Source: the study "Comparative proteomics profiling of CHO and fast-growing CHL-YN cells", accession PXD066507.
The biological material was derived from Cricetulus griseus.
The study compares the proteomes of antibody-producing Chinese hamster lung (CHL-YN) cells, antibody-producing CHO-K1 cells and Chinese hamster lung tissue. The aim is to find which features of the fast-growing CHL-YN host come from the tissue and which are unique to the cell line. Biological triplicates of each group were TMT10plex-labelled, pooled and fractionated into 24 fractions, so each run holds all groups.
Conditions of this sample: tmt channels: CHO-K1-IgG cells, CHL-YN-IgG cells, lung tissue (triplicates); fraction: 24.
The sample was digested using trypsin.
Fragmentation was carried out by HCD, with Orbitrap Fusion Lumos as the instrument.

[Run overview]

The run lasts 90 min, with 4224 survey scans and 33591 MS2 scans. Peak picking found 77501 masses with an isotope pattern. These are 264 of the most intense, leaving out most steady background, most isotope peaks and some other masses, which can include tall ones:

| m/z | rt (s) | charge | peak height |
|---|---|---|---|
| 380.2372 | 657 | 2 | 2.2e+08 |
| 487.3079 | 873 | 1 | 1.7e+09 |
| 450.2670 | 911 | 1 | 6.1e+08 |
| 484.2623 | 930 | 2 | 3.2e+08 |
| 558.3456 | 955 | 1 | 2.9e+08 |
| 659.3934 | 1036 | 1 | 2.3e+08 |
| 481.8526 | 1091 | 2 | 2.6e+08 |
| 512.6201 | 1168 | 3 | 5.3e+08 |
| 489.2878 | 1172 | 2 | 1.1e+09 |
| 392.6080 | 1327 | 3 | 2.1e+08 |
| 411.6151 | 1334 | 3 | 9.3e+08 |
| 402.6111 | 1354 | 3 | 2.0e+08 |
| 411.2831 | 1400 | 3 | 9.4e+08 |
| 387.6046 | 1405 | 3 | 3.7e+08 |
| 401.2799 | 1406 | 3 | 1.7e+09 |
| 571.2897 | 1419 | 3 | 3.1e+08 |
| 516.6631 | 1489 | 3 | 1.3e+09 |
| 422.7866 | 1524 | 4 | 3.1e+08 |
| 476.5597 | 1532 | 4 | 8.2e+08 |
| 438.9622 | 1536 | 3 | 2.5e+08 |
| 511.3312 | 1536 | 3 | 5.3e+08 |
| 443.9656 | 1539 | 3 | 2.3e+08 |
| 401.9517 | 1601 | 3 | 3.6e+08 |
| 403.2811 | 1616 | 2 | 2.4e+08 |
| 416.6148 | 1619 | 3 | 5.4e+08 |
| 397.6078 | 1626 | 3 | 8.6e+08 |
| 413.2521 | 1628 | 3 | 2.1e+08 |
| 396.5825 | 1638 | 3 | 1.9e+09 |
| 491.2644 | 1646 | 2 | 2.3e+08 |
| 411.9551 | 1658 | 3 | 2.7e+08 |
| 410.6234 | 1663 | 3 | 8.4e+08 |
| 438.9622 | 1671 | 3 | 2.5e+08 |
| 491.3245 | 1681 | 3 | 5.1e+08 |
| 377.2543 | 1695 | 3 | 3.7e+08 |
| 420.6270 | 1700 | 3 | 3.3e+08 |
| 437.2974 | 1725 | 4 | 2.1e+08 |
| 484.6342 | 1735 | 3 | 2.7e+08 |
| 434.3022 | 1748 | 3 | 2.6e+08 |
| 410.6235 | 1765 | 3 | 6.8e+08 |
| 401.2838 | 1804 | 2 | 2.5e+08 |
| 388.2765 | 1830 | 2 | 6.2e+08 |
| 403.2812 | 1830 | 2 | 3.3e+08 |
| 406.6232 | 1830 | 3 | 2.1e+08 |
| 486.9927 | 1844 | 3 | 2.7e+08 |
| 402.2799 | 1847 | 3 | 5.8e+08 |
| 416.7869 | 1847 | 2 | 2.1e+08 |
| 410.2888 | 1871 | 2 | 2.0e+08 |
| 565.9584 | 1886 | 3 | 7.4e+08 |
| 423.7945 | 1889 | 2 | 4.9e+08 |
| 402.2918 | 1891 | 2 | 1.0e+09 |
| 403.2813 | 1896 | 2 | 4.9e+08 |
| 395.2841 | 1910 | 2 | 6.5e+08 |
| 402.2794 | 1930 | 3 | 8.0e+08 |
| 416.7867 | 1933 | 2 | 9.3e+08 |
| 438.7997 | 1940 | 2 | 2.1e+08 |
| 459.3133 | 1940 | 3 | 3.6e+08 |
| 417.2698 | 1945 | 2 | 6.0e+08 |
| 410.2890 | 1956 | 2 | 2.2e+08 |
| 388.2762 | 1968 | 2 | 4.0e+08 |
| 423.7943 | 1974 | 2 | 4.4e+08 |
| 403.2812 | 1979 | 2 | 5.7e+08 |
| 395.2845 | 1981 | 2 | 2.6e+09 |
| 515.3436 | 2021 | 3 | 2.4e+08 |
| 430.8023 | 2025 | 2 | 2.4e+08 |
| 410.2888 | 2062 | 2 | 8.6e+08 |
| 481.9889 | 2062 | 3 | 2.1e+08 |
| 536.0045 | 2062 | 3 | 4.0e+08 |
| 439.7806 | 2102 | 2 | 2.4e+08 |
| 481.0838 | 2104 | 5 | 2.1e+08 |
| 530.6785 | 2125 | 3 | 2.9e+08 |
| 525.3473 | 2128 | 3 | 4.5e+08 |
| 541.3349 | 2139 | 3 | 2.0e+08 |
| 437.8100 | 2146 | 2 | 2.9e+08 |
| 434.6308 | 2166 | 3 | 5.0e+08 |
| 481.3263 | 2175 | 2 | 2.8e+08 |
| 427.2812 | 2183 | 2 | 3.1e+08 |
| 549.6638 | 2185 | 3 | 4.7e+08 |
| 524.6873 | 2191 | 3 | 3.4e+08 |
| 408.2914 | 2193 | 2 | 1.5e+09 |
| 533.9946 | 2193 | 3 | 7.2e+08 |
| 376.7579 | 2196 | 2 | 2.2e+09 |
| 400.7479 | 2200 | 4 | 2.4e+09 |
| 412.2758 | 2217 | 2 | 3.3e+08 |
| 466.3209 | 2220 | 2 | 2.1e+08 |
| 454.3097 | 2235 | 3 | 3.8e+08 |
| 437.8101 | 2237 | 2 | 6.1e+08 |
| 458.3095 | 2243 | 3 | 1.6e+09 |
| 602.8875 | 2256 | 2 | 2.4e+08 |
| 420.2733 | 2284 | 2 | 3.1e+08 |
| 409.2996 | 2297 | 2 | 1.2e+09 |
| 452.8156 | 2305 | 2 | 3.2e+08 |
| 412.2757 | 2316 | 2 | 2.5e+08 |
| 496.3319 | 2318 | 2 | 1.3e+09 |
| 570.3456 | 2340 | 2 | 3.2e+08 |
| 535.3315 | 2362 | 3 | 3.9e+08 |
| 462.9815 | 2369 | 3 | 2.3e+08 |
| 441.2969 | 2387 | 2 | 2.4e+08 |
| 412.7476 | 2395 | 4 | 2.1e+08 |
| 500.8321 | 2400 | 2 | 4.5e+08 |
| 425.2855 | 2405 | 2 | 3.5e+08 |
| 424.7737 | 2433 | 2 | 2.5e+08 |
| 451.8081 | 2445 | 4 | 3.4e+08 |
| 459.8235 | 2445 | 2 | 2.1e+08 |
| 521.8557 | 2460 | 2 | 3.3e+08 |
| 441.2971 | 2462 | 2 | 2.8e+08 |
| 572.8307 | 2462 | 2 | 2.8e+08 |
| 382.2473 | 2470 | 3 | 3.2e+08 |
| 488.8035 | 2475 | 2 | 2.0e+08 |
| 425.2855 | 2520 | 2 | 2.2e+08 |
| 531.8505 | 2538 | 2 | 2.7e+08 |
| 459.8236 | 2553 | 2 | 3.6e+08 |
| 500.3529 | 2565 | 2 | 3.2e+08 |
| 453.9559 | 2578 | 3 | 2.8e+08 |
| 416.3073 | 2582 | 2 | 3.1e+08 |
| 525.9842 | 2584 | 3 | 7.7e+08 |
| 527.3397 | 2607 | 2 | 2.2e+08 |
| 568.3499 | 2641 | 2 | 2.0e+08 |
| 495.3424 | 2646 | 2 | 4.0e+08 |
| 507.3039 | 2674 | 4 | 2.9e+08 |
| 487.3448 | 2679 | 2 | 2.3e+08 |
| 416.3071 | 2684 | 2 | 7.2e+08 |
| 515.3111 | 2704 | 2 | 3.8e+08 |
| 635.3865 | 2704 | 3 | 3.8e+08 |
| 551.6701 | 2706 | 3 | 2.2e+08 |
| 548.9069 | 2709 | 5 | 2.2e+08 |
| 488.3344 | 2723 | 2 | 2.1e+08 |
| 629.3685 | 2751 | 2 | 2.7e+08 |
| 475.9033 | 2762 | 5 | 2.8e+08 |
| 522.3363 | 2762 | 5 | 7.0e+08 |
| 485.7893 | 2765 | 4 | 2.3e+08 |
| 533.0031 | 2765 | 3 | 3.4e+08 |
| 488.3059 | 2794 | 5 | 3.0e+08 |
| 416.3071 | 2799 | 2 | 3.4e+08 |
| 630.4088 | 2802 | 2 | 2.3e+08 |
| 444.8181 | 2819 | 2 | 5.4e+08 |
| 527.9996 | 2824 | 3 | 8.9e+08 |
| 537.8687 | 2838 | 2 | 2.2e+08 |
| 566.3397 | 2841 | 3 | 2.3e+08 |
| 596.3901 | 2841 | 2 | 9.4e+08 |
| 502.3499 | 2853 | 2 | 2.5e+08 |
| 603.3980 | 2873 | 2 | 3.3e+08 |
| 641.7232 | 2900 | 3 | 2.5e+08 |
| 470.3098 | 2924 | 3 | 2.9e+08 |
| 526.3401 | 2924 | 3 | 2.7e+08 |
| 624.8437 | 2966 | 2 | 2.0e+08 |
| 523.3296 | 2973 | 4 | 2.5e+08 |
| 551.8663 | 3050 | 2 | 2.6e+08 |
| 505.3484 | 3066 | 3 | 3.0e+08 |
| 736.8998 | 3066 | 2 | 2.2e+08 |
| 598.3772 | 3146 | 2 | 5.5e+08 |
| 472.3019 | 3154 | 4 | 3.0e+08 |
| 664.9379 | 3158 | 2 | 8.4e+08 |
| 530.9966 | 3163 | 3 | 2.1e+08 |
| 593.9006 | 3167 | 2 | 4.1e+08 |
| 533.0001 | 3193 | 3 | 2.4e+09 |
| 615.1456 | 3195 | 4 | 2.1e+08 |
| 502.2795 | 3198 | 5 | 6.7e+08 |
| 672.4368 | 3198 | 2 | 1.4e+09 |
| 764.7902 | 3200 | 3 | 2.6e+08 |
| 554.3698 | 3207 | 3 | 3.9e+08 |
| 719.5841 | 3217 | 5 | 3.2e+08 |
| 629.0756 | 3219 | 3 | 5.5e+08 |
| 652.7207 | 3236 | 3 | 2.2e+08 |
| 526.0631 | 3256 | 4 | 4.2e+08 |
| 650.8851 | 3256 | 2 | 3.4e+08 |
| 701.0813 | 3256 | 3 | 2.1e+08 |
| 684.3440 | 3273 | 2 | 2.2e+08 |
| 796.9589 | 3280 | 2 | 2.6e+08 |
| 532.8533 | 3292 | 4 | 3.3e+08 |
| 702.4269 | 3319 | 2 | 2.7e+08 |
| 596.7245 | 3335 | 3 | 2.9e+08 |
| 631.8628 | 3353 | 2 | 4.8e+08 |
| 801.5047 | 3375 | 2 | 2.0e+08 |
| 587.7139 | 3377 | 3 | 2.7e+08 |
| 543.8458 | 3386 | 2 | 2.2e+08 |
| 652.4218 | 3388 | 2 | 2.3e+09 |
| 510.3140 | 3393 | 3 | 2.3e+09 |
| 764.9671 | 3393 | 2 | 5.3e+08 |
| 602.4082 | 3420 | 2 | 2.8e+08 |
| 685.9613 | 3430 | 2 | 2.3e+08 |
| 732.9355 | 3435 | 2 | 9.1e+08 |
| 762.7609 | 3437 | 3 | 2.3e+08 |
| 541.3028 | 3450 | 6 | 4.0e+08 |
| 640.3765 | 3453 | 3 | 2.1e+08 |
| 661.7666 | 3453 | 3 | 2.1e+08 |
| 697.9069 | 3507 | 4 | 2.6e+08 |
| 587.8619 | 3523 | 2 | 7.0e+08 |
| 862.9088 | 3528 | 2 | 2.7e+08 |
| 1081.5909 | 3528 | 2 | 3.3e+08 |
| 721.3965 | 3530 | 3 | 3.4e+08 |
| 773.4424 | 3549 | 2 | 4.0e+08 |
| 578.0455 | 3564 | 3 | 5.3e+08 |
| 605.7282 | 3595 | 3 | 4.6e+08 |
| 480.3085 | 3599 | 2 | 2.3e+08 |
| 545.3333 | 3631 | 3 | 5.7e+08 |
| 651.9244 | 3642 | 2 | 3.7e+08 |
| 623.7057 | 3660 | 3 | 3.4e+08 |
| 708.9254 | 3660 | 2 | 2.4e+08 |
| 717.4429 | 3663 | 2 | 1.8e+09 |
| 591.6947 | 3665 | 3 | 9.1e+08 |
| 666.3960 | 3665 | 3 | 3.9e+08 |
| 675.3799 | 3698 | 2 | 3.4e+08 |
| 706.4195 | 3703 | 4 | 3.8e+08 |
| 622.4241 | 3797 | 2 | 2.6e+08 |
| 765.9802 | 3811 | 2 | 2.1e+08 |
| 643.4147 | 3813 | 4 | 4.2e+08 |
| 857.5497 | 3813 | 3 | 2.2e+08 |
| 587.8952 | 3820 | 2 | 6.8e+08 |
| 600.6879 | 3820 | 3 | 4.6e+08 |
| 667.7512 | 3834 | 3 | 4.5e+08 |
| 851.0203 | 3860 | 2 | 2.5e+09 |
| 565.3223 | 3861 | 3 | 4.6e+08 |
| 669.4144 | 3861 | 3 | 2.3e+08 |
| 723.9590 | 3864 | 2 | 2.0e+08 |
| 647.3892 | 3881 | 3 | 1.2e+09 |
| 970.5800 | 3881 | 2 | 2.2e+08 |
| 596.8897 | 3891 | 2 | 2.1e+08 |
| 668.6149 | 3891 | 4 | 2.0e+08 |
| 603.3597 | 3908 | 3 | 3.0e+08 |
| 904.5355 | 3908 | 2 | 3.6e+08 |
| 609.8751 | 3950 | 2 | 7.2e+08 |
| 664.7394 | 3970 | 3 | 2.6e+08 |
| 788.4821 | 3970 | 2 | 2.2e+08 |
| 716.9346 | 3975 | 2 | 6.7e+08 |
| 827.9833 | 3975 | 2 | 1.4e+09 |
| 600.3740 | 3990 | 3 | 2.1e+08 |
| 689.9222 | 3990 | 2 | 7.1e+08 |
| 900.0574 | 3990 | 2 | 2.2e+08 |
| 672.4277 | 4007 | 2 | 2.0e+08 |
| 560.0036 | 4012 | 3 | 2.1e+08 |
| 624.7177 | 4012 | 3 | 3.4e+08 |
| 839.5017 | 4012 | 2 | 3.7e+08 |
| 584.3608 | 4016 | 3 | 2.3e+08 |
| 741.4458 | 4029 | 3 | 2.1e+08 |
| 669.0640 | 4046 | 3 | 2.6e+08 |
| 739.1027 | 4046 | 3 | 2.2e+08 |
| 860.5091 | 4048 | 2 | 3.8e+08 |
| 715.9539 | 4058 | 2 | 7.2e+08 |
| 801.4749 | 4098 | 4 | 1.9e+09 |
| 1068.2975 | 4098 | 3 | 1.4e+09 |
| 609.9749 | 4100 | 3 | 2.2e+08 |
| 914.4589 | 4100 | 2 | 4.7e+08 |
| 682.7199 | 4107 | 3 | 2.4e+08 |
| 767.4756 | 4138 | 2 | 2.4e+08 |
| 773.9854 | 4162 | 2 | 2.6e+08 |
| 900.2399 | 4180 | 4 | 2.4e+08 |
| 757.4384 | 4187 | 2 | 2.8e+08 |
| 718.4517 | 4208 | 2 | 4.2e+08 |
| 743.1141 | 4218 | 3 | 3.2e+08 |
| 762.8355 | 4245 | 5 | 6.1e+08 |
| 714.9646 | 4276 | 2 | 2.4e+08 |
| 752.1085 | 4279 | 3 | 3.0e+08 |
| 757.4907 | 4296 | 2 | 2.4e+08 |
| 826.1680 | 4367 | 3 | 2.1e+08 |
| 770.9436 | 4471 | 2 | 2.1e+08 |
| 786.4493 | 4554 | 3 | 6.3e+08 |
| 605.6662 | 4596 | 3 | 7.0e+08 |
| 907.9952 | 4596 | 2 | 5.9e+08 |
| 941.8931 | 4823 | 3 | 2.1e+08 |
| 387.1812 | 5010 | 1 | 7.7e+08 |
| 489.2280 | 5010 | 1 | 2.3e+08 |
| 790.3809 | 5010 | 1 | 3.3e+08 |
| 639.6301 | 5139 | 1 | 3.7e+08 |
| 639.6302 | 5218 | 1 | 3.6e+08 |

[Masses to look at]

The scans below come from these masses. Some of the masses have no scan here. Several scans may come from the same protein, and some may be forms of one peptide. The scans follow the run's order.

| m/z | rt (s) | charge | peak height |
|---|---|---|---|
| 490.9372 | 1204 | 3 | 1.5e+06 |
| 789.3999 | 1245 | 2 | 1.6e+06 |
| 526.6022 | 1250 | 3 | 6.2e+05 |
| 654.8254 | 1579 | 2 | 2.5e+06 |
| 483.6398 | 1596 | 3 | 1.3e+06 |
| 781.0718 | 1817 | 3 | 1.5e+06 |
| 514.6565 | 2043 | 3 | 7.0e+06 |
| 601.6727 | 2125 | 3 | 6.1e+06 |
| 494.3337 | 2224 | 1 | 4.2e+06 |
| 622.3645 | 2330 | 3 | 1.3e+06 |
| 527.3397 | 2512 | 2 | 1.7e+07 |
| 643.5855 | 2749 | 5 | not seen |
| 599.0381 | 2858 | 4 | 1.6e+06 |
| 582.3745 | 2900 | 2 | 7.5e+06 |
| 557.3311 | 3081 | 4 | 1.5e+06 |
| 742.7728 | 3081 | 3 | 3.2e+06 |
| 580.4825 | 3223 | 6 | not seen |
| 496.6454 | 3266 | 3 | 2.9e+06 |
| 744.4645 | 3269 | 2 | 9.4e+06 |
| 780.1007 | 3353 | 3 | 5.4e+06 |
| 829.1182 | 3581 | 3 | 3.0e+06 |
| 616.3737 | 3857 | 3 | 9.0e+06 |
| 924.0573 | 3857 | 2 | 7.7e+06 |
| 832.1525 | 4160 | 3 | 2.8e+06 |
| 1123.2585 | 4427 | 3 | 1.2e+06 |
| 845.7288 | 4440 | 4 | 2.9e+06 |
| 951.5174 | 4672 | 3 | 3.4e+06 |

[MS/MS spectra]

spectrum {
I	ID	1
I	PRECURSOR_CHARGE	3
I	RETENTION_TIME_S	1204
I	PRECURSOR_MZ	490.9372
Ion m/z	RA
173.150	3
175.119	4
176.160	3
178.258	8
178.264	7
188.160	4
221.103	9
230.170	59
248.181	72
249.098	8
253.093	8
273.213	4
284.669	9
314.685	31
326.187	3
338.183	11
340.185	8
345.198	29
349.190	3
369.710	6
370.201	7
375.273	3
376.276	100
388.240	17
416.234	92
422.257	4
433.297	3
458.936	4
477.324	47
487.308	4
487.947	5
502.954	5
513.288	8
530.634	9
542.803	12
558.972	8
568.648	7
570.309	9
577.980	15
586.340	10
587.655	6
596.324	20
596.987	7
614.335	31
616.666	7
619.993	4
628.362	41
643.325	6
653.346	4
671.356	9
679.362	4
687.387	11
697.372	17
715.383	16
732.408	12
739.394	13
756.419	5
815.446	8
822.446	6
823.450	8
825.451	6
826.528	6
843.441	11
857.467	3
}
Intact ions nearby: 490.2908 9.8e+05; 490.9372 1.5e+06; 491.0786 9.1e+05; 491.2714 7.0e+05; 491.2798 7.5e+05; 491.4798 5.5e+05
Peptide: (+229.16)-DAPTTQHDK(+229.16) (confident, 99%)
Source protein: Wings apart-like protein homolog (Wapl, A0A8C2QMA5)
Ion assignments:
intact tag: 230.170
int(HD): 253.093
y3(2+): 314.685
b1: 345.198
y4-H2O(2+): 369.710
y4-NH3(2+): 370.201
y1: 376.276
a2: 388.240
b2: 416.234
b3: 513.288
a4: 586.340
b4-H2O: 596.324
b4: 614.335
y3: 628.362
a5: 687.387
b5-H2O: 697.372
b5: 715.383
y4-NH3: 739.394
y4: 756.419
a6: 815.446
b6: 843.441
y5: 857.467

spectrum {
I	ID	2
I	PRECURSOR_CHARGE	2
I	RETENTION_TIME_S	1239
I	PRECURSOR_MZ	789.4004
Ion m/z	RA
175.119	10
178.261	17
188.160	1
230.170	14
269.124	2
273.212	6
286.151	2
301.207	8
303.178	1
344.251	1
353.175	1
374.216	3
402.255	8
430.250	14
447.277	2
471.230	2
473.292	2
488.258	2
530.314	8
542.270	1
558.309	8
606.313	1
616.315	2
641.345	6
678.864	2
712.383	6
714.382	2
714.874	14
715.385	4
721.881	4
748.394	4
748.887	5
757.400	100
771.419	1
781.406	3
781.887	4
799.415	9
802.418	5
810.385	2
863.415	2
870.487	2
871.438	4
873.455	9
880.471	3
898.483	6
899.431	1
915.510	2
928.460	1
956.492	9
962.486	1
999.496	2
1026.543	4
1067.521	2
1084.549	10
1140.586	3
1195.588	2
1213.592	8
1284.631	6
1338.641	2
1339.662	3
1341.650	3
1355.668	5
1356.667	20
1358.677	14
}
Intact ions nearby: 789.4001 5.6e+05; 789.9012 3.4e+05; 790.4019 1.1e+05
Peptide: (+229.16)-AEQM(+15.99)ASVQNAQR (confident, 99%)
Source protein: Tight junction protein 2 (LOC107976993, A0A8C2MZK3)
Ion assignments:
y1: 175.119
intact tag: 230.170
a1: 273.212
y2-NH3: 286.151
b1: 301.207
y2: 303.178
y3: 374.216
a2: 402.255
b2: 430.250
y4-NH3: 471.230
y4: 488.258
a3: 530.314
b3: 558.309
y5: 616.315
b4-CH4SO: 641.345
b5-CH4SO: 712.383
y6: 715.385
precursor-CH4SO(2+): 757.400
b6-CH4SO: 799.415
y7: 802.418
b6: 863.415
y8: 873.455
b7-CH4SO: 898.483
y9-CH4SO: 956.492
b7: 962.486
b8-CH4SO: 1026.543
y10-CH4SO: 1084.549
b9-CH4SO: 1140.586
y11-CH4SO: 1213.592

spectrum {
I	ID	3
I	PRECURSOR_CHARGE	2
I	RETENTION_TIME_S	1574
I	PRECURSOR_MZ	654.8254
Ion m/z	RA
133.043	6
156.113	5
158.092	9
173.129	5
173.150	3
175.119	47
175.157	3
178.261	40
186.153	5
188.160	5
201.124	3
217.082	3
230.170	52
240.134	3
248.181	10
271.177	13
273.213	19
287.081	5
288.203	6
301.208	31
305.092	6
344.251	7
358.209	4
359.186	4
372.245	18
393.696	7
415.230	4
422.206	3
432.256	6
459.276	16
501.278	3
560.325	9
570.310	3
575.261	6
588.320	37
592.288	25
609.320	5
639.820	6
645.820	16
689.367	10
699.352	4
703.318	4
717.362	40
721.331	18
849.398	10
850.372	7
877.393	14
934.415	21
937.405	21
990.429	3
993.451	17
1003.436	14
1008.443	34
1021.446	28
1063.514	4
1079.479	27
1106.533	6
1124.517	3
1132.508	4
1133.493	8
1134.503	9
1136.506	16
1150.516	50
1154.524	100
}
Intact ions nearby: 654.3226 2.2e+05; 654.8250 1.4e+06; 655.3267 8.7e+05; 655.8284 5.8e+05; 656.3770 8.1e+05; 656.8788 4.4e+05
Peptide: (+229.16)-AASEEC(+57.02)GSLR (confident, 99%)
Source protein: FYVE and coiled-coil domain-containing protein 1 (I79_015451, G3HWT7)
Ion assignments:
imm(C(cam)): 133.043
y1-NH3: 158.092
int(SL-CO): 173.129
y1: 175.119
int(SL): 201.124
int(SE): 217.082
intact tag: 230.170
y2-NH3: 271.177
a1: 273.213
int(C(+57.02)GS-H2O): 287.081
y2: 288.203
b1: 301.208
int(C(+57.02)GS): 305.092
a2: 344.251
y3-NH3: 358.209
b2: 372.245
y4-NH3: 415.230
y4: 432.256
b3: 459.276
a4: 560.325
b4-H2O: 570.310
y5-NH3: 575.261
b4: 588.320
y5: 592.288
precursor-H2O(2+): 645.820
a5: 689.367
b5-H2O: 699.352
y6-H2O: 703.318
b5: 717.362
y6: 721.331
a6: 849.398
y7: 850.372
b6: 877.393
b7: 934.415
y8: 937.405
y9-H2O: 990.429
a8: 993.451
b8-H2O: 1003.436
y9: 1008.443
b8: 1021.446

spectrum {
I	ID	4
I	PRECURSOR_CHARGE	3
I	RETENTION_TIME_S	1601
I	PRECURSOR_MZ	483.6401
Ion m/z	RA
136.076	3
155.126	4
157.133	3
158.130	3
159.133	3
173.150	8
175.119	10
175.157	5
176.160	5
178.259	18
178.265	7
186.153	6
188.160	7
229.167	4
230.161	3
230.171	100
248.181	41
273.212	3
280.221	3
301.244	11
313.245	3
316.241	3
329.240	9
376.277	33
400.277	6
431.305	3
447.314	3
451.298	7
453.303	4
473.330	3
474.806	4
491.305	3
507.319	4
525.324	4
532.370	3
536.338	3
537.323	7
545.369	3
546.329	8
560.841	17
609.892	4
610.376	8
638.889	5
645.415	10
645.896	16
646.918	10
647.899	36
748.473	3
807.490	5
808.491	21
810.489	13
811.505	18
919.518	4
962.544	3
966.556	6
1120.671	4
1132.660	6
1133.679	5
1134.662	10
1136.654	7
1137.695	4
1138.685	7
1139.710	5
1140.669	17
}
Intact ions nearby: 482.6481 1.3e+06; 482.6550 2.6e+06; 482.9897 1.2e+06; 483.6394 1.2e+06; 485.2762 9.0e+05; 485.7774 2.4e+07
Peptide: (+229.16)-VASGGK(+229.16)DK(+229.16) (confident, 99%)
Source protein: Notchless protein homolog 1 (Nle1, A0A9J7GD12)
Ion assignments:
intact tag: 230.171
a1: 301.244
b1: 329.240
y1: 376.277
b2: 400.277
y2: 491.305
y6(2+): 525.324
b7(2+): 537.323
y7(2+): 560.841
y7: 1120.671

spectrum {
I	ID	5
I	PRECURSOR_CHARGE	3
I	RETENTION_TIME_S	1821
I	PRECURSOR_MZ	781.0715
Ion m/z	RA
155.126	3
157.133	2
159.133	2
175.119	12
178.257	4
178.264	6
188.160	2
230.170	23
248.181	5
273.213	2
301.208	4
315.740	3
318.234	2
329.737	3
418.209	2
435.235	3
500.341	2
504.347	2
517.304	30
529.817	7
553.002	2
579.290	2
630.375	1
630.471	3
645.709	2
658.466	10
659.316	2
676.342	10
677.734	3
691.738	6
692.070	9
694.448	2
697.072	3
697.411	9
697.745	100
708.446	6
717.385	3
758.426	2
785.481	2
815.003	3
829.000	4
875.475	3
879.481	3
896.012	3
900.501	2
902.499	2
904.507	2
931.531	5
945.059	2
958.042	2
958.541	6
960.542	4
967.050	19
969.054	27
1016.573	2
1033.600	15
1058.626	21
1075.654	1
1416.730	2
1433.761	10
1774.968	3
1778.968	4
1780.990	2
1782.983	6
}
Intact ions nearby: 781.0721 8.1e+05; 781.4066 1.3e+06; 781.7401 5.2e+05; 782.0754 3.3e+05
Peptide: unidentified

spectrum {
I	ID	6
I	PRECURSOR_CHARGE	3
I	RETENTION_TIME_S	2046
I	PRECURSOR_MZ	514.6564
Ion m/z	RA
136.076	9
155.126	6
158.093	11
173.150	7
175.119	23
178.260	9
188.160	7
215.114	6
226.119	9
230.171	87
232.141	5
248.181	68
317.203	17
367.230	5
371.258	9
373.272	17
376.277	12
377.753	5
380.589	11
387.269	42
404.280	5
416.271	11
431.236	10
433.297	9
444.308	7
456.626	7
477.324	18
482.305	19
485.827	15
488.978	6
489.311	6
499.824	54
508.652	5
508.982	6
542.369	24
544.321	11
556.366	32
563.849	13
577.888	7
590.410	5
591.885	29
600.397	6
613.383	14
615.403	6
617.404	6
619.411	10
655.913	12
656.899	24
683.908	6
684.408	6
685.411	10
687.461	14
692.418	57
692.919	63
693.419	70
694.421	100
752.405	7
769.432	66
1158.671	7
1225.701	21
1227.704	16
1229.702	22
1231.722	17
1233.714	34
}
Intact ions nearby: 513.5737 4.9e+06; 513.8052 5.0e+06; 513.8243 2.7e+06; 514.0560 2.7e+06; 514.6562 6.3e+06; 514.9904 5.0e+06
Peptide: (+229.16)-SVK(+229.16)PQLAQGR (confident, 99%)
Source protein: LSM14A mRNA processing body assembly factor (Lsm14a, A0A8C2M6C1)
Ion assignments:
y1-NH3: 158.093
y1: 175.119
y2-NH3: 215.114
intact tag: 230.171
y2: 232.141
b1: 317.203
b3(2+): 387.269
b2: 416.271
y4: 431.236
b5(2+): 499.824
precursor-H2O(3+): 508.652
precursor-NH3(3+): 508.982
y5: 544.321
b6(2+): 556.366
y8(2+): 563.849
b7(2+): 591.885
y9(2+): 613.383
b8(2+): 655.913
y7-NH3: 752.405
y7: 769.432

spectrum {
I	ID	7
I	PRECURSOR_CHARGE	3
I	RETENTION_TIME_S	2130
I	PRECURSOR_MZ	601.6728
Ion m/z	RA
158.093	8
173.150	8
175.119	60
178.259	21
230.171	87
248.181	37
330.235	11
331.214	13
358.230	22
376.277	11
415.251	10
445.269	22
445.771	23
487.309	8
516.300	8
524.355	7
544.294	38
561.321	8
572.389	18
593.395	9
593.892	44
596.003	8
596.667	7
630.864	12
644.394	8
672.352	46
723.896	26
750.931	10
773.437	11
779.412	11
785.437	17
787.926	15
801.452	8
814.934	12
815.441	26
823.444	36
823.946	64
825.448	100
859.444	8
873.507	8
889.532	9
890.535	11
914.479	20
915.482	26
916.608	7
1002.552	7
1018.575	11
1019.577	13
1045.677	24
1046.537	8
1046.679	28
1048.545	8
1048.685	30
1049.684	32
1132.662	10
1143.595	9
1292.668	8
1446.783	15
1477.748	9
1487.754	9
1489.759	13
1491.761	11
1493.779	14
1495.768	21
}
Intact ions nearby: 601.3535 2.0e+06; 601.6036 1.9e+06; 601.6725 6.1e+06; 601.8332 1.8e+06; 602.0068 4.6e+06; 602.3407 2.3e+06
Peptide: (+229.16)-QGEQLEVEK(+229.16)ER (confident, 99%)
Source protein: FYVE and coiled-coil domain-containing protein 1 (I79_015451, G3HWT7)
Ion assignments:
y1-NH3: 158.093
y1: 175.119
intact tag: 230.171
a1: 330.235
y3(2+): 331.214
b1: 358.230
b2: 415.251
y5(2+): 445.269
y5(2+) M+1: 445.771
a3: 516.300
b3: 544.294
precursor-NH3(3+): 596.003
y3-NH3: 644.394
b4: 672.352
y4-NH3: 773.437
b5: 785.437
y5: 889.532
b6: 914.479
y6: 1018.575
y6 M+1: 1019.577

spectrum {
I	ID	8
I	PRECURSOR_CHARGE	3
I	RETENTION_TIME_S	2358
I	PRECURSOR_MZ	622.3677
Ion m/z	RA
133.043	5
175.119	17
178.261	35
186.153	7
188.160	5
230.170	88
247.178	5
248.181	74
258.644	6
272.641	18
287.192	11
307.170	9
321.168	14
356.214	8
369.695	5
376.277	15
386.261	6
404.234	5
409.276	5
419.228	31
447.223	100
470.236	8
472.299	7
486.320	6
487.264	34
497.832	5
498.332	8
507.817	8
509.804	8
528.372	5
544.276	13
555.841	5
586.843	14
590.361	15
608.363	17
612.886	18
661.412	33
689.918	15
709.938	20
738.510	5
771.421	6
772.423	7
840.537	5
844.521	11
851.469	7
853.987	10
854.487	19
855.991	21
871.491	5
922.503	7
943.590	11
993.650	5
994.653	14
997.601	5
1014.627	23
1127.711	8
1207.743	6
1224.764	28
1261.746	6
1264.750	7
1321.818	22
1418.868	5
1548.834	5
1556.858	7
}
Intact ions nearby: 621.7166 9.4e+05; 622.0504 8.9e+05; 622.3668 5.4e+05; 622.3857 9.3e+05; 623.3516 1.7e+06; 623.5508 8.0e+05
Peptide: (+229.16)-GC(+57.02)PPPIAVK(+229.16)PASGR (confident, 99%)
Source protein: Tight junction protein 2 (LOC107976993, A0A8C2MZK3)
Ion assignments:
imm(C(cam)): 133.043
y1: 175.119
intact tag: 230.170
b1: 287.192
a2: 419.228
b2: 447.223
y5-NH3: 470.236
y7(2+): 472.299
y5: 487.264
y8(2+): 507.817
int(AVK(+229.16)): 528.372
b3: 544.276
y9-NH3(2+): 555.841
y10(2+): 612.886
y11(2+): 661.412
b9(2+): 689.918
y12(2+): 709.938
int(PIAVK(+229.16)): 738.510
y6: 844.521
b6: 851.469
b7: 922.503
y7: 943.590
y8-NH3: 997.601
y8: 1014.627
y9: 1127.711
y10-NH3: 1207.743
y10: 1224.764
y11: 1321.818
y12: 1418.868

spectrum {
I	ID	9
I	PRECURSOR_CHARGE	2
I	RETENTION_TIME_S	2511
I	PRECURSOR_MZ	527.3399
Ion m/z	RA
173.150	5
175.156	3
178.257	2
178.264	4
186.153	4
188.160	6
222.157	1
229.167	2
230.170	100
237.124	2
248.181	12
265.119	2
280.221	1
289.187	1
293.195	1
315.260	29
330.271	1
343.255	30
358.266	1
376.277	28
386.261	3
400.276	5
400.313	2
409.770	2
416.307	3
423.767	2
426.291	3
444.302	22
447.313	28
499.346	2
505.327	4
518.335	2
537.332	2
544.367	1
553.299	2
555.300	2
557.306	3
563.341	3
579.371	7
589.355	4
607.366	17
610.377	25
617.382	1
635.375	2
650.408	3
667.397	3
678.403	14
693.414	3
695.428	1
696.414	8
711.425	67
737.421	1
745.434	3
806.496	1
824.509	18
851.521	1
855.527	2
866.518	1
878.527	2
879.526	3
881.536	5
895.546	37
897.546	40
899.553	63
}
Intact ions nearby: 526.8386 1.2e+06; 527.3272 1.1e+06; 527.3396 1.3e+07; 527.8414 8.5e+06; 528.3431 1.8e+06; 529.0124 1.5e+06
Peptide: unidentified

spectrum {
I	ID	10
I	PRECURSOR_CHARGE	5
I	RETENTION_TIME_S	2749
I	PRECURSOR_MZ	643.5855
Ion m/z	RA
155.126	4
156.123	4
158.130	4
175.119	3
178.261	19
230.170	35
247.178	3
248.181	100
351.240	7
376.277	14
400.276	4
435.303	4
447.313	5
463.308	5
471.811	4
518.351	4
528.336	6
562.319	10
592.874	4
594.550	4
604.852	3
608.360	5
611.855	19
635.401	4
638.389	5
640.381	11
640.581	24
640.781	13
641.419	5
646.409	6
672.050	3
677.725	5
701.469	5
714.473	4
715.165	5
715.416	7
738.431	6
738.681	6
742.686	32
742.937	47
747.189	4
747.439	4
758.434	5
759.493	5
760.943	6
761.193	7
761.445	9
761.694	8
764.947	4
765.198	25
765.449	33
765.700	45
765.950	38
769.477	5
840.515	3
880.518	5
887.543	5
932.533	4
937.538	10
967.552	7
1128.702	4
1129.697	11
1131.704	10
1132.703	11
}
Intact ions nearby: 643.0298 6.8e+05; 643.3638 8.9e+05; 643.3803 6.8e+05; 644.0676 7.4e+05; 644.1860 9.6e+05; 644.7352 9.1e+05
Peptide: no reliable match

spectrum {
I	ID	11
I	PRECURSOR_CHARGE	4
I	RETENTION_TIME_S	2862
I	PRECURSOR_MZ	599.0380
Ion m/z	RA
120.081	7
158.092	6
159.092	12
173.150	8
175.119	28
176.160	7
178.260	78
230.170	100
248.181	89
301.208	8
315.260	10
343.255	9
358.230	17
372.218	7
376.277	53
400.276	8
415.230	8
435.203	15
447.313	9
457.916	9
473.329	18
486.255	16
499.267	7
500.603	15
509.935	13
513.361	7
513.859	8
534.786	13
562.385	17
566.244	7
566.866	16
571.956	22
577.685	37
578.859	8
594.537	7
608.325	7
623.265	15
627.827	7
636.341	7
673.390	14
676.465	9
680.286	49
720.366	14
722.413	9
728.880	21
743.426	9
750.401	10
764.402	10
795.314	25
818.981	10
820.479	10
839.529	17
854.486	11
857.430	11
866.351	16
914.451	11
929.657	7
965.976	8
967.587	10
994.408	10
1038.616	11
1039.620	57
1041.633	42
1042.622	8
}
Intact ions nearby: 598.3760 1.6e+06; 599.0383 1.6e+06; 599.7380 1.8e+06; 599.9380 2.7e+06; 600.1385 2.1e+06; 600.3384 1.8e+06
Peptide: (+229.16)-RLEDDRAWQGAADGGMMER (confident, 99%)
Source protein: Scaffold attachment factor B1 isoform X2 (Safb, A0A9J7FZ43)
Ion assignments:
y1-NH3: 158.092
imm(W): 159.092
y1: 175.119
intact tag: 230.170
b4(2+): 372.218
y3: 435.203
b10(3+): 486.255
b6-NH3(2+): 499.267
b11(3+): 509.935
b7-NH3(2+): 534.786
y4: 566.244
b13(3+): 571.956
precursor-H2O(4+): 594.537
y5: 623.265
b8-NH3(2+): 627.827
b8(2+): 636.341
y6: 680.286
b10-NH3(2+): 720.366
b10(2+): 728.880
b4: 743.426
b11(2+): 764.402
y7: 795.314
b13(2+): 857.430
y8: 866.351
b15(2+): 914.451
y10: 994.408

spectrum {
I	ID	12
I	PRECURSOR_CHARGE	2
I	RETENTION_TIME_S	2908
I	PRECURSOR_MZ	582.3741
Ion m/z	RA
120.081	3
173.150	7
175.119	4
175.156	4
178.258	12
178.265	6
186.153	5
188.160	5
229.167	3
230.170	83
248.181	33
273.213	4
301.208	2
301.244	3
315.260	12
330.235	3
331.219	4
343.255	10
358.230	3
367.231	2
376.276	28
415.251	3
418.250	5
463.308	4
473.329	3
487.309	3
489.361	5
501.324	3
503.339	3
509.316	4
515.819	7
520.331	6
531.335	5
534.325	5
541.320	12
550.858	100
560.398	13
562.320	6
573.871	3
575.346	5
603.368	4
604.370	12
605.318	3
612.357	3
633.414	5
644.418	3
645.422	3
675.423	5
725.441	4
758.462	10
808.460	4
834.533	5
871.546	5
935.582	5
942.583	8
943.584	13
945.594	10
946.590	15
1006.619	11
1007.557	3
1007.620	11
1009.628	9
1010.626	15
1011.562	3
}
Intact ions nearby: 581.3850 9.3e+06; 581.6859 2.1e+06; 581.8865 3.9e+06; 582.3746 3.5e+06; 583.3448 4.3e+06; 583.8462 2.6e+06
Peptide: (+229.16)-TSLLGSK(+229.16) (probable, 90%)
Source protein: FYVE and coiled-coil domain-containing protein 1 (I79_015451, G3HWT7)
Ion assignments:
intact tag: 230.170
b1: 331.219
y1: 376.276
b2: 418.250
y2: 463.308
a3: 503.339
y3: 520.331
b3: 531.335
y4: 633.414
b4: 644.418

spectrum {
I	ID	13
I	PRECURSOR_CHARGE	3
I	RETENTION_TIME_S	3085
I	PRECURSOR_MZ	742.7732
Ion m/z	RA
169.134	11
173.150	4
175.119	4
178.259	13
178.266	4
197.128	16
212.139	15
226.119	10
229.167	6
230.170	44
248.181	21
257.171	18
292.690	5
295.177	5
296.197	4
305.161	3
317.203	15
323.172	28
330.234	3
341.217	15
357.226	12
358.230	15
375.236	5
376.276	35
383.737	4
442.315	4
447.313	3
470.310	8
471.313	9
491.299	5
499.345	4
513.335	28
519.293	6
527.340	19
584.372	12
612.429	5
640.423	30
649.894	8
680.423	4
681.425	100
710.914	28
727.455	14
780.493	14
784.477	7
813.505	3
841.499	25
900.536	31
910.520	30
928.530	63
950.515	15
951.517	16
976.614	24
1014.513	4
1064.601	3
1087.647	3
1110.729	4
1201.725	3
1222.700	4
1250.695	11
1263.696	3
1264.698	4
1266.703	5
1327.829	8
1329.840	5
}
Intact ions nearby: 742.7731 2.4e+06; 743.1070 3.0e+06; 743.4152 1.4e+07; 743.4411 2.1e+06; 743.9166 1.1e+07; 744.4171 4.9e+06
Peptide: (+229.16)-SPLLSGGSPPQPVVPAHK(+229.16) (confident, 99%)
Source protein: Nucleoporin NUP53 (H671_6g15446, A0A061I2L2)
Ion assignments:
int(PV-CO): 169.134
int(PV): 197.128
int(PQ): 226.119
intact tag: 230.170
y2(2+): 257.171
y3(2+): 292.690
int(PVV): 296.197
b1: 317.203
int(PPQ): 323.172
y4(2+): 341.217
y1: 376.276
a3: 499.345
y2: 513.335
int(PPQPV): 519.293
b3: 527.340
y3: 584.372
a4: 612.429
b4: 640.423
y10(2+): 649.894
y4: 681.425
b5: 727.455
y5: 780.493
b6: 784.477
a7: 813.505
b7: 841.499
a8: 900.536
b8-H2O: 910.520
b8: 928.530
y7: 976.614
y8-NH3: 1087.647
y9: 1201.725
a11: 1222.700
b11: 1250.695

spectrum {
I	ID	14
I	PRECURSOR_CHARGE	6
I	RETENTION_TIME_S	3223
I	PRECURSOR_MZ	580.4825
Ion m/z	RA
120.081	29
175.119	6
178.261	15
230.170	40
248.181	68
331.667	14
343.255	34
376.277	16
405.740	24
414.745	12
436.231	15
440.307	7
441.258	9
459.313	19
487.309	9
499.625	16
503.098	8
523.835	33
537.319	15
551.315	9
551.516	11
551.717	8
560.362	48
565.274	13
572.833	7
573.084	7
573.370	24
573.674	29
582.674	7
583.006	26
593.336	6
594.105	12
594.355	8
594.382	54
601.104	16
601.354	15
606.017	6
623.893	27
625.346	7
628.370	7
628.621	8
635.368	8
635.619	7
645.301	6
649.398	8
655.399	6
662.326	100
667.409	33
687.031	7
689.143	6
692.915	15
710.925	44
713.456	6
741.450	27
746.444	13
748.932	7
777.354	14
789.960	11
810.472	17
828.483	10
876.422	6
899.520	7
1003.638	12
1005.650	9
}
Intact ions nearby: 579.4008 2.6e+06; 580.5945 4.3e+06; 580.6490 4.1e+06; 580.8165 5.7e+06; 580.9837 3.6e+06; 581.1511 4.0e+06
Peptide: no confident match

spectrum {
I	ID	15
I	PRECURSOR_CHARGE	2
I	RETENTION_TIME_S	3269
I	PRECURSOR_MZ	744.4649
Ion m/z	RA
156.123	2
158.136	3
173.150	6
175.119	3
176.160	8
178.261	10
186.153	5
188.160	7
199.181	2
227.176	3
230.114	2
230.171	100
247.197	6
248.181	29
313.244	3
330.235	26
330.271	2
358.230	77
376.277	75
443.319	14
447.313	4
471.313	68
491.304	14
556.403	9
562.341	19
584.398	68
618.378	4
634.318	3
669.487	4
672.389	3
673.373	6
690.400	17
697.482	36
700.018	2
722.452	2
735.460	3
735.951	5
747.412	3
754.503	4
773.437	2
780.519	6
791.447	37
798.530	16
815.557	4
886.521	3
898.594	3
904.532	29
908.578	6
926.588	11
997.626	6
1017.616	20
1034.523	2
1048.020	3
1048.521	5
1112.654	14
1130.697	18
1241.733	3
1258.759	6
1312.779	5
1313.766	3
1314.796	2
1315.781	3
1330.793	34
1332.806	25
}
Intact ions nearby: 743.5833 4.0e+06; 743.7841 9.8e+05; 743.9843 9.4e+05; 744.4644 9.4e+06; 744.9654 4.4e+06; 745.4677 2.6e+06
Peptide: (+229.16)-QLLLTQADK(+229.16) (confident, 99%)
Source protein: Phosphotransferase (H671_1g1700, A0A061IR34)
Ion assignments:
int(LL-CO): 199.181
int(LL): 227.176
int(TQ): 230.114
intact tag: 230.171
a1: 330.235
b1: 358.230
y1: 376.277
a2: 443.319
b2: 471.313
y2: 491.304
a3: 556.403
y3: 562.341
b3: 584.398
a4: 669.487
y4-H2O: 672.389
y4-NH3: 673.373
y4: 690.400
b4: 697.482
precursor-H2O(2+): 735.460
precursor-NH3(2+): 735.951
y5-H2O: 773.437
b5-H2O: 780.519
y5: 791.447
b5: 798.530
y6-H2O: 886.521
a6: 898.594
y6: 904.532
b6-H2O: 908.578
b6: 926.588
b7: 997.626
y7: 1017.616
b8: 1112.654
y8: 1130.697

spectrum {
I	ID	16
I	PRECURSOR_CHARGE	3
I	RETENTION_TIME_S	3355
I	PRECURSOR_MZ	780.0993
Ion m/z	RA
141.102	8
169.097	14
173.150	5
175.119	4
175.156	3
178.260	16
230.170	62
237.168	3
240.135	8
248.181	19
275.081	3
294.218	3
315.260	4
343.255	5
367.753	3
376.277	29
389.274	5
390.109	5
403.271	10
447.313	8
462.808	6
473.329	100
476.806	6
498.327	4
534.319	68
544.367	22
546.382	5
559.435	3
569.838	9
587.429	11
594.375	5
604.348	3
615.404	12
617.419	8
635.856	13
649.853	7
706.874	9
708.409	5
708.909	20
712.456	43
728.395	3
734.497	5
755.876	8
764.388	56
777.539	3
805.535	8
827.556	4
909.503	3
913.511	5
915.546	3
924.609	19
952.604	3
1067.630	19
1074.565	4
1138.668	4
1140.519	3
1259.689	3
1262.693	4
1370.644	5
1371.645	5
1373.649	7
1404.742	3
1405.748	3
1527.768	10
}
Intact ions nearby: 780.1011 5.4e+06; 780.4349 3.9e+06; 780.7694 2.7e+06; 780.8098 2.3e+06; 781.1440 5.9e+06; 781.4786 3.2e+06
Peptide: (+229.16)-K(+229.16)FAFDAC(+57.02)NDVPAAPK(+229.16) (confident, 99%)
Source protein: Scaffold attachment factor B1 isoform X2 (Safb, A0A9J7FZ43)
Ion assignments:
int(PA-CO): 141.102
int(PA): 169.097
intact tag: 230.170
y2(2+): 237.168
int(PAA): 240.135
int(C(+57.02)N): 275.081
b1(2+): 294.218
b2(2+): 367.753
y1: 376.277
int(C(+57.02)ND): 390.109
b3(2+): 403.271
y2: 473.329
b4(2+): 476.806
b5(2+): 534.319
y3: 544.367
a1: 559.435
b6(2+): 569.838
b1: 587.429
y4: 615.404
b7(2+): 649.853
b8(2+): 706.874
y5: 712.456
b2: 734.497
b9-NH3(2+): 755.876
b9(2+): 764.388
a3: 777.539
b3: 805.535
b4: 952.604
b5: 1067.630
b6: 1138.668
b9: 1527.768
Probably co-isolated: (+229.16)-IASTLK(+229.16)DNDPPIAVAK(+229.16), 3+, precursor 780.81. Ions: y2 447.313, y3 546.382, y4 617.419, y6 827.556, y7 924.609

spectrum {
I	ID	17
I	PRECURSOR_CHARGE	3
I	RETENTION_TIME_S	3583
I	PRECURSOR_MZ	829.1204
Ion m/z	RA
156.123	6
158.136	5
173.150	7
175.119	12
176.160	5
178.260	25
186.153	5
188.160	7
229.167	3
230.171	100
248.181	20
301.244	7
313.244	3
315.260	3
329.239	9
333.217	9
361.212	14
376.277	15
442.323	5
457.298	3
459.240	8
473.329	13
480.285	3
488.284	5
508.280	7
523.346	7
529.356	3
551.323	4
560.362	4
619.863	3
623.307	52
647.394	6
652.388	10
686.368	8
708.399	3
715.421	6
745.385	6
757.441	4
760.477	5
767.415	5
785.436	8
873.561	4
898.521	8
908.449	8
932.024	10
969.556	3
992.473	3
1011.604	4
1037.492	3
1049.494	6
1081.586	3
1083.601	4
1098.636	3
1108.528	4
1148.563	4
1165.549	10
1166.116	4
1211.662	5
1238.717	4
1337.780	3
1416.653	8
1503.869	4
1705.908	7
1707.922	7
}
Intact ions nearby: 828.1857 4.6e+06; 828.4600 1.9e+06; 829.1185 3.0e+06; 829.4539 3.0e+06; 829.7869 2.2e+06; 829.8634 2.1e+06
Peptide: (+229.16)-MFDPSGQGVVNK(+229.16)DEFK(+229.16) (confident, 99%)
Source protein: Phosphotransferase (H671_1g1700, A0A061IR34)
Ion assignments:
intact tag: 230.171
a1: 333.217
b1: 361.212
y1: 376.277
a2: 480.285
b2: 508.280
y2: 523.346
y6(2+): 619.863
b3: 623.307
y3: 652.388
y4: 767.415
y13(2+): 932.024
b7: 992.473
b8: 1049.494
b9: 1148.563
y6: 1238.717
y7: 1337.780

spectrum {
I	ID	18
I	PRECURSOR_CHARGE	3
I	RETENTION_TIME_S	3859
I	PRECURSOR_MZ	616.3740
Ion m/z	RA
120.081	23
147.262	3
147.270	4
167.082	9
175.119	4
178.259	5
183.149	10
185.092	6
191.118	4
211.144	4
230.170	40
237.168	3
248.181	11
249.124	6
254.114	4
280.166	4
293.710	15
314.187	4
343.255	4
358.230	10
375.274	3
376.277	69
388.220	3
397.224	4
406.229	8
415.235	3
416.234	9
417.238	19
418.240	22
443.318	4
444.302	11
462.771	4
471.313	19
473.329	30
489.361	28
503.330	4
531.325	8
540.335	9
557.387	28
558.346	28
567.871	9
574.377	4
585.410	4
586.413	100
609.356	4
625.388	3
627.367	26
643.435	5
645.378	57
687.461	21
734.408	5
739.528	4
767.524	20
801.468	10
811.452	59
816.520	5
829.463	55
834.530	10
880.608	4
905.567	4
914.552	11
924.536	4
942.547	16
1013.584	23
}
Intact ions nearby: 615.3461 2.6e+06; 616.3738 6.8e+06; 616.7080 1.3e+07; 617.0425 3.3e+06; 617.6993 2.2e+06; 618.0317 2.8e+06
Peptide: (+229.16)-GALSSPSLAFTPIK(+229.16) (confident, 99%)
Source protein: Nucleoporin NUP53 (H671_6g15446, A0A061I2L2)
Ion assignments:
imm(F): 120.081
int(SP-H2O): 167.082
int(PI-CO): 183.149
int(SP): 185.092
int(PI): 211.144
intact tag: 230.170
int(FT): 249.124
y3(2+): 293.710
b2: 358.230
y1: 376.277
a3: 443.318
b3: 471.313
y2: 489.361
b4-H2O: 540.335
b4: 558.346
y3: 586.413
b5-H2O: 627.367
b5: 645.378
y4: 687.461
a7: 801.468
b7-H2O: 811.452
y5-H2O: 816.520
b7: 829.463
y5: 834.530
y6: 905.567
a8: 914.552
b8-H2O: 924.536
b8: 942.547
b9: 1013.584

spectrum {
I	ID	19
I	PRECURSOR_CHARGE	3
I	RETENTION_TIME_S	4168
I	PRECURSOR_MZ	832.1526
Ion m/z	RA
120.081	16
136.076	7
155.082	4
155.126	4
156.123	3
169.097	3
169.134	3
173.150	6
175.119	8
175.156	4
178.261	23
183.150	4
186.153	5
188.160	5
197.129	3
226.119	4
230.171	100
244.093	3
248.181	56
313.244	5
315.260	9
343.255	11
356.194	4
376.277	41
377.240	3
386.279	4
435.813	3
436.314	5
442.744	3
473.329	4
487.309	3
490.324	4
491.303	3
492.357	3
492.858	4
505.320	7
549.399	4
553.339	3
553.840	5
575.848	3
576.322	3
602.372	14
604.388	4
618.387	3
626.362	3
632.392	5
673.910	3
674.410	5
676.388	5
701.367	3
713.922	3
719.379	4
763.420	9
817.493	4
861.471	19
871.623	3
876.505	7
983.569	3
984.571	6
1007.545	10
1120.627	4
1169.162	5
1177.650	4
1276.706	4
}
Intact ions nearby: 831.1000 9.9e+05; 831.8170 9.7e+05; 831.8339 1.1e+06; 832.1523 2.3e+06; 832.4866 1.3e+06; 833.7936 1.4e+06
Peptide: (+229.16)-IFGESIMIGVK(+229.16)PC(+57.02)IDK(+229.16) (confident, 99%)
Source protein: Nucleoporin NUP53 (H671_6g15446, A0A061I2L2)
Ion assignments:
imm(F): 120.081
intact tag: 230.171
a1: 315.260
b1: 343.255
y1: 376.277
b2: 490.324
y2: 491.303
y3: 604.388
b4: 676.388
b5: 763.420
b11(2+): 817.493
y5: 861.471
b6: 876.505
b7: 1007.545
b8: 1120.627
b9: 1177.650

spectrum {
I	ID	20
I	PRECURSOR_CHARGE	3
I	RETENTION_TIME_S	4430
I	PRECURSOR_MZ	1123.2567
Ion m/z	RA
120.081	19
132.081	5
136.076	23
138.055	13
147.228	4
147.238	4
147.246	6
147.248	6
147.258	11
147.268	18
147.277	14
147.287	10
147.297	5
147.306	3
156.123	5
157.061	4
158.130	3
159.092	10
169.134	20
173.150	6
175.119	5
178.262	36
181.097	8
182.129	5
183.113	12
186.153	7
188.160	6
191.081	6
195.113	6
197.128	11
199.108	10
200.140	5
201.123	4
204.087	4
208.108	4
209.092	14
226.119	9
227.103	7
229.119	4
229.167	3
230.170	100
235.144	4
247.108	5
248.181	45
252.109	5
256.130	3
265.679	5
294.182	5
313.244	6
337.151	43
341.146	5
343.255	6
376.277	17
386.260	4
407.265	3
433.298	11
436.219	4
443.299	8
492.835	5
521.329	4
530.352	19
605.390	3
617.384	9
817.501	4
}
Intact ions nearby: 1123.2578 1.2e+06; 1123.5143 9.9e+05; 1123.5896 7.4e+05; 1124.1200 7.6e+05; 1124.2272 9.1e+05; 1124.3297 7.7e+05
Peptide: not identified

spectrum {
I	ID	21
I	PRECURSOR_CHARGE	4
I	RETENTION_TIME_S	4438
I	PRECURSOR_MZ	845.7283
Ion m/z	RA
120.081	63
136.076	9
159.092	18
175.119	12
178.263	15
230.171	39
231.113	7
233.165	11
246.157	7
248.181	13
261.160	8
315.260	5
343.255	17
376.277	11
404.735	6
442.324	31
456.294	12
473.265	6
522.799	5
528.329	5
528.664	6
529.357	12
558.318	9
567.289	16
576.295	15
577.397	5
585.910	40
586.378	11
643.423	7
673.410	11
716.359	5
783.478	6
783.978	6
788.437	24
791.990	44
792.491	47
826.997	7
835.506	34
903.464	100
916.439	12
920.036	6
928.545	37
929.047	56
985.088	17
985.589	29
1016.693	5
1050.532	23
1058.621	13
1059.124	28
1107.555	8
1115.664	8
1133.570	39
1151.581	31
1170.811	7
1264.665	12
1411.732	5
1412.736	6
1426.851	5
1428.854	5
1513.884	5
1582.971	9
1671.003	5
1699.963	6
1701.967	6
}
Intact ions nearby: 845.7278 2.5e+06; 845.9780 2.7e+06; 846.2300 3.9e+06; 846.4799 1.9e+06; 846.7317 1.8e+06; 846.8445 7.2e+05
Peptide: (+229.16)-LVSGSDDFTLFLWSPAEDK(+229.16)K(+229.16)PLAR (confident, 99%)
Source protein: Notchless protein homolog 1 (Nle1, A0A9J7GD12)
Ion assignments:
imm(F): 120.081
imm(W): 159.092
y1: 175.119
intact tag: 230.171
int(LF-CO): 233.165
y2: 246.157
int(LF): 261.160
a1: 315.260
b1: 343.255
b2: 442.324
y4: 456.294
y10(3+): 528.329
y10(3+) M+1: 528.664
b3: 529.357
y6-NH3(2+): 577.397
y6(2+): 585.910
b4: 586.378
y7(2+): 643.423
b5: 673.410
y10-NH3(2+): 783.478
y10-NH3(2+) M+1: 783.978
b6: 788.437
y10(2+): 791.990
y10(2+) M+1: 792.491
y11-NH3(2+): 826.997
y11(2+): 835.506
b7: 903.464
y12-NH3(2+): 920.036
y12(2+): 928.545
y12(2+) M+1: 929.047
y13(2+): 985.088
y13(2+) M+1: 985.589
b8: 1050.532
y14(2+): 1058.621
y14(2+) M+1: 1059.124
b9-H2O: 1133.570
b9: 1151.581
y6: 1170.811
b10: 1264.665
b11: 1411.732
b11 M+1: 1412.736
y10: 1582.971

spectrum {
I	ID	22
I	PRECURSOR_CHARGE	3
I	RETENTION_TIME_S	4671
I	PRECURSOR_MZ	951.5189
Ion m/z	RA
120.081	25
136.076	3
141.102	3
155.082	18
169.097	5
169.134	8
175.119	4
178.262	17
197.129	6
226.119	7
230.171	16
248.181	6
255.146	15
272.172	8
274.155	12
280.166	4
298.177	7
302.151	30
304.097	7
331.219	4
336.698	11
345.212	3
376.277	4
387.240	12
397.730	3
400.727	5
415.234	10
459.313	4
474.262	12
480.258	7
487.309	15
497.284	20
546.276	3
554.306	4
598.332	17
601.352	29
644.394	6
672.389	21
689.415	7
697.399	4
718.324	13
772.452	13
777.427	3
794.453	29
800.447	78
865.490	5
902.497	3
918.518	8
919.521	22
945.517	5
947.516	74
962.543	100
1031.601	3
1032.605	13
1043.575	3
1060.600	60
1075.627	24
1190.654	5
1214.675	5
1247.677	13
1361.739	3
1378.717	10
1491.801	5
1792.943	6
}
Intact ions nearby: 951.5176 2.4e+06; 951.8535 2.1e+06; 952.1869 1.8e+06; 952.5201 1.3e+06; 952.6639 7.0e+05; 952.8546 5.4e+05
Peptide: (+229.16)-TGVNAQFLPGFLMGDLPAPVTPQPR (confident, 99%)
Source protein: Nucleoporin NUP53 (H671_6g15446, A0A061I2L2)
Ion assignments:
imm(F): 120.081
int(PA-CO): 141.102
int(PG): 155.082
int(PA): 169.097
int(PV-CO): 169.134
y1: 175.119
int(PV): 197.129
int(PQ): 226.119
intact tag: 230.171
y2-NH3: 255.146
y2: 272.172
int(PVT-H2O): 280.166
int(PVT): 298.177
int(PGF): 302.151
int(MGD): 304.097
b1: 331.219
y7(2+): 397.730
int(FLPG): 415.234
a3: 459.313
y4-NH3: 480.258
b3: 487.309
y4: 497.284
int(PGFLM): 546.276
y5: 598.332
b4: 601.352
a5: 644.394
b5: 672.389
y6: 697.399
a6: 772.452
y7-NH3: 777.427
y7: 794.453
b6: 800.447
y8: 865.490
a7: 919.521
precursor-H2O(3+): 945.517
b7: 947.516
y9: 962.543
a8: 1032.605
b8-NH3: 1043.575
b8: 1060.600
y10: 1075.627
y11: 1190.654
b10: 1214.675
y12: 1247.677
b11: 1361.739
y13: 1378.717
y14: 1491.801
y17: 1792.943

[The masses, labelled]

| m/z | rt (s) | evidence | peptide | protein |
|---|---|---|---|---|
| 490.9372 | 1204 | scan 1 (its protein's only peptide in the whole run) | (+229.16)-DAPTTQHDK(+229.16) | Wapl (rests on one peptide) |
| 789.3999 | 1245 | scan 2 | (+229.16)-AEQM(+15.99)ASVQNAQR | Tight junction protein 2 (A0A8C2MZK3) |
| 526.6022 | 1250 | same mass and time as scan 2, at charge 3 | (+229.16)-AEQM(+15.99)ASVQNAQR | Tight junction protein 2 (A0A8C2MZK3) |
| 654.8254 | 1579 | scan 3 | (+229.16)-AASEEC(+57.02)GSLR | FYVE and coiled-coil domain-containing protein 1 (G3HWT7) |
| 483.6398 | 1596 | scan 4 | (+229.16)-VASGGK(+229.16)DK(+229.16) | Nle1 |
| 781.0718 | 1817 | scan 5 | unknown | - |
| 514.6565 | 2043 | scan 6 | (+229.16)-SVK(+229.16)PQLAQGR | Lsm14a |
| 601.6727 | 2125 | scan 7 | (+229.16)-QGEQLEVEK(+229.16)ER | FYVE and coiled-coil domain-containing protein 1 (G3HWT7) |
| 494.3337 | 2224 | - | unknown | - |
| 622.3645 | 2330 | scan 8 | (+229.16)-GC(+57.02)PPPIAVK(+229.16)PASGR | Tight junction protein 2 (A0A8C2MZK3) |
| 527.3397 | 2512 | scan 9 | unknown | - |
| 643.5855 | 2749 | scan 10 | unknown | - |
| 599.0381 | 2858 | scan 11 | (+229.16)-RLEDDRAWQGAADGGMMER | Safb |
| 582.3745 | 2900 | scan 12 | (+229.16)-TSLLGSK(+229.16) | FYVE and coiled-coil domain-containing protein 1 (G3HWT7) |
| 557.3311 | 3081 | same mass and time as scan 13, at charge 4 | (+229.16)-SPLLSGGSPPQPVVPAHK(+229.16) | Nucleoporin NUP53 (A0A061I2L2) |
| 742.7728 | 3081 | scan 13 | (+229.16)-SPLLSGGSPPQPVVPAHK(+229.16) | Nucleoporin NUP53 (A0A061I2L2) |
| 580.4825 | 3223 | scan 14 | unknown | - |
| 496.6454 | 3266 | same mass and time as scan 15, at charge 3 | (+229.16)-QLLLTQADK(+229.16) | Phosphotransferase (A0A061IR34) |
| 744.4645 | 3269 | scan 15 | (+229.16)-QLLLTQADK(+229.16) | Phosphotransferase (A0A061IR34) |
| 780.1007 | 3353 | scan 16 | (+229.16)-K(+229.16)FAFDAC(+57.02)NDVPAAPK(+229.16) | Safb |
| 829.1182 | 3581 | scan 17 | (+229.16)-MFDPSGQGVVNK(+229.16)DEFK(+229.16) | Phosphotransferase (A0A061IR34) |
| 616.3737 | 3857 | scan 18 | (+229.16)-GALSSPSLAFTPIK(+229.16) | Nucleoporin NUP53 (A0A061I2L2) |
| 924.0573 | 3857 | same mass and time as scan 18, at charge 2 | (+229.16)-GALSSPSLAFTPIK(+229.16) | Nucleoporin NUP53 (A0A061I2L2) |
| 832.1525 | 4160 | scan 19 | (+229.16)-IFGESIMIGVK(+229.16)PC(+57.02)IDK(+229.16) | Nucleoporin NUP53 (A0A061I2L2) |
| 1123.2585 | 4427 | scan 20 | unknown | - |
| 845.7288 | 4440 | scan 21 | (+229.16)-LVSGSDDFTLFLWSPAEDK(+229.16)K(+229.16)PLAR | Nle1 |
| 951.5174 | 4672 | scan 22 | (+229.16)-TGVNAQFLPGFLMGDLPAPVTPQPR | Nucleoporin NUP53 (A0A061I2L2) |

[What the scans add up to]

- Scans 2 and 8: 2 peptides of Tight junction protein 2 (LOC107976993, A0A8C2MZK3). These scans cover residues 666-677 and 1030-1043 of its 1184 residues.
- Scans 3, 7 and 12: 3 peptides of FYVE and coiled-coil domain-containing protein 1 (I79_015451, G3HWT7). These scans cover residues 99-105, 307-317 and 1030-1039 of its 1488 residues.
- Scans 4 and 21: 2 peptides of Notchless protein homolog 1 (Nle1, A0A9J7GD12). These scans cover residues 346-369 and 473-480 of its 487 residues.
- Scans 11 and 16: 2 peptides of Scaffold attachment factor B1 isoform X2 (Safb, A0A9J7FZ43). These scans cover residues 377-391 and 849-867 of its 938 residues.
- Scans 13, 18, 19 and 22: 4 peptides of Nucleoporin NUP53 (H671_6g15446, A0A061I2L2). These scans cover residues 28-52, 66-83, 230-245 and 254-267 of its 333 residues.
- Scans 15 and 17: 2 peptides of Phosphotransferase (H671_1g1700, A0A061IR34). These scans cover residues 575-599 of its 637 residues.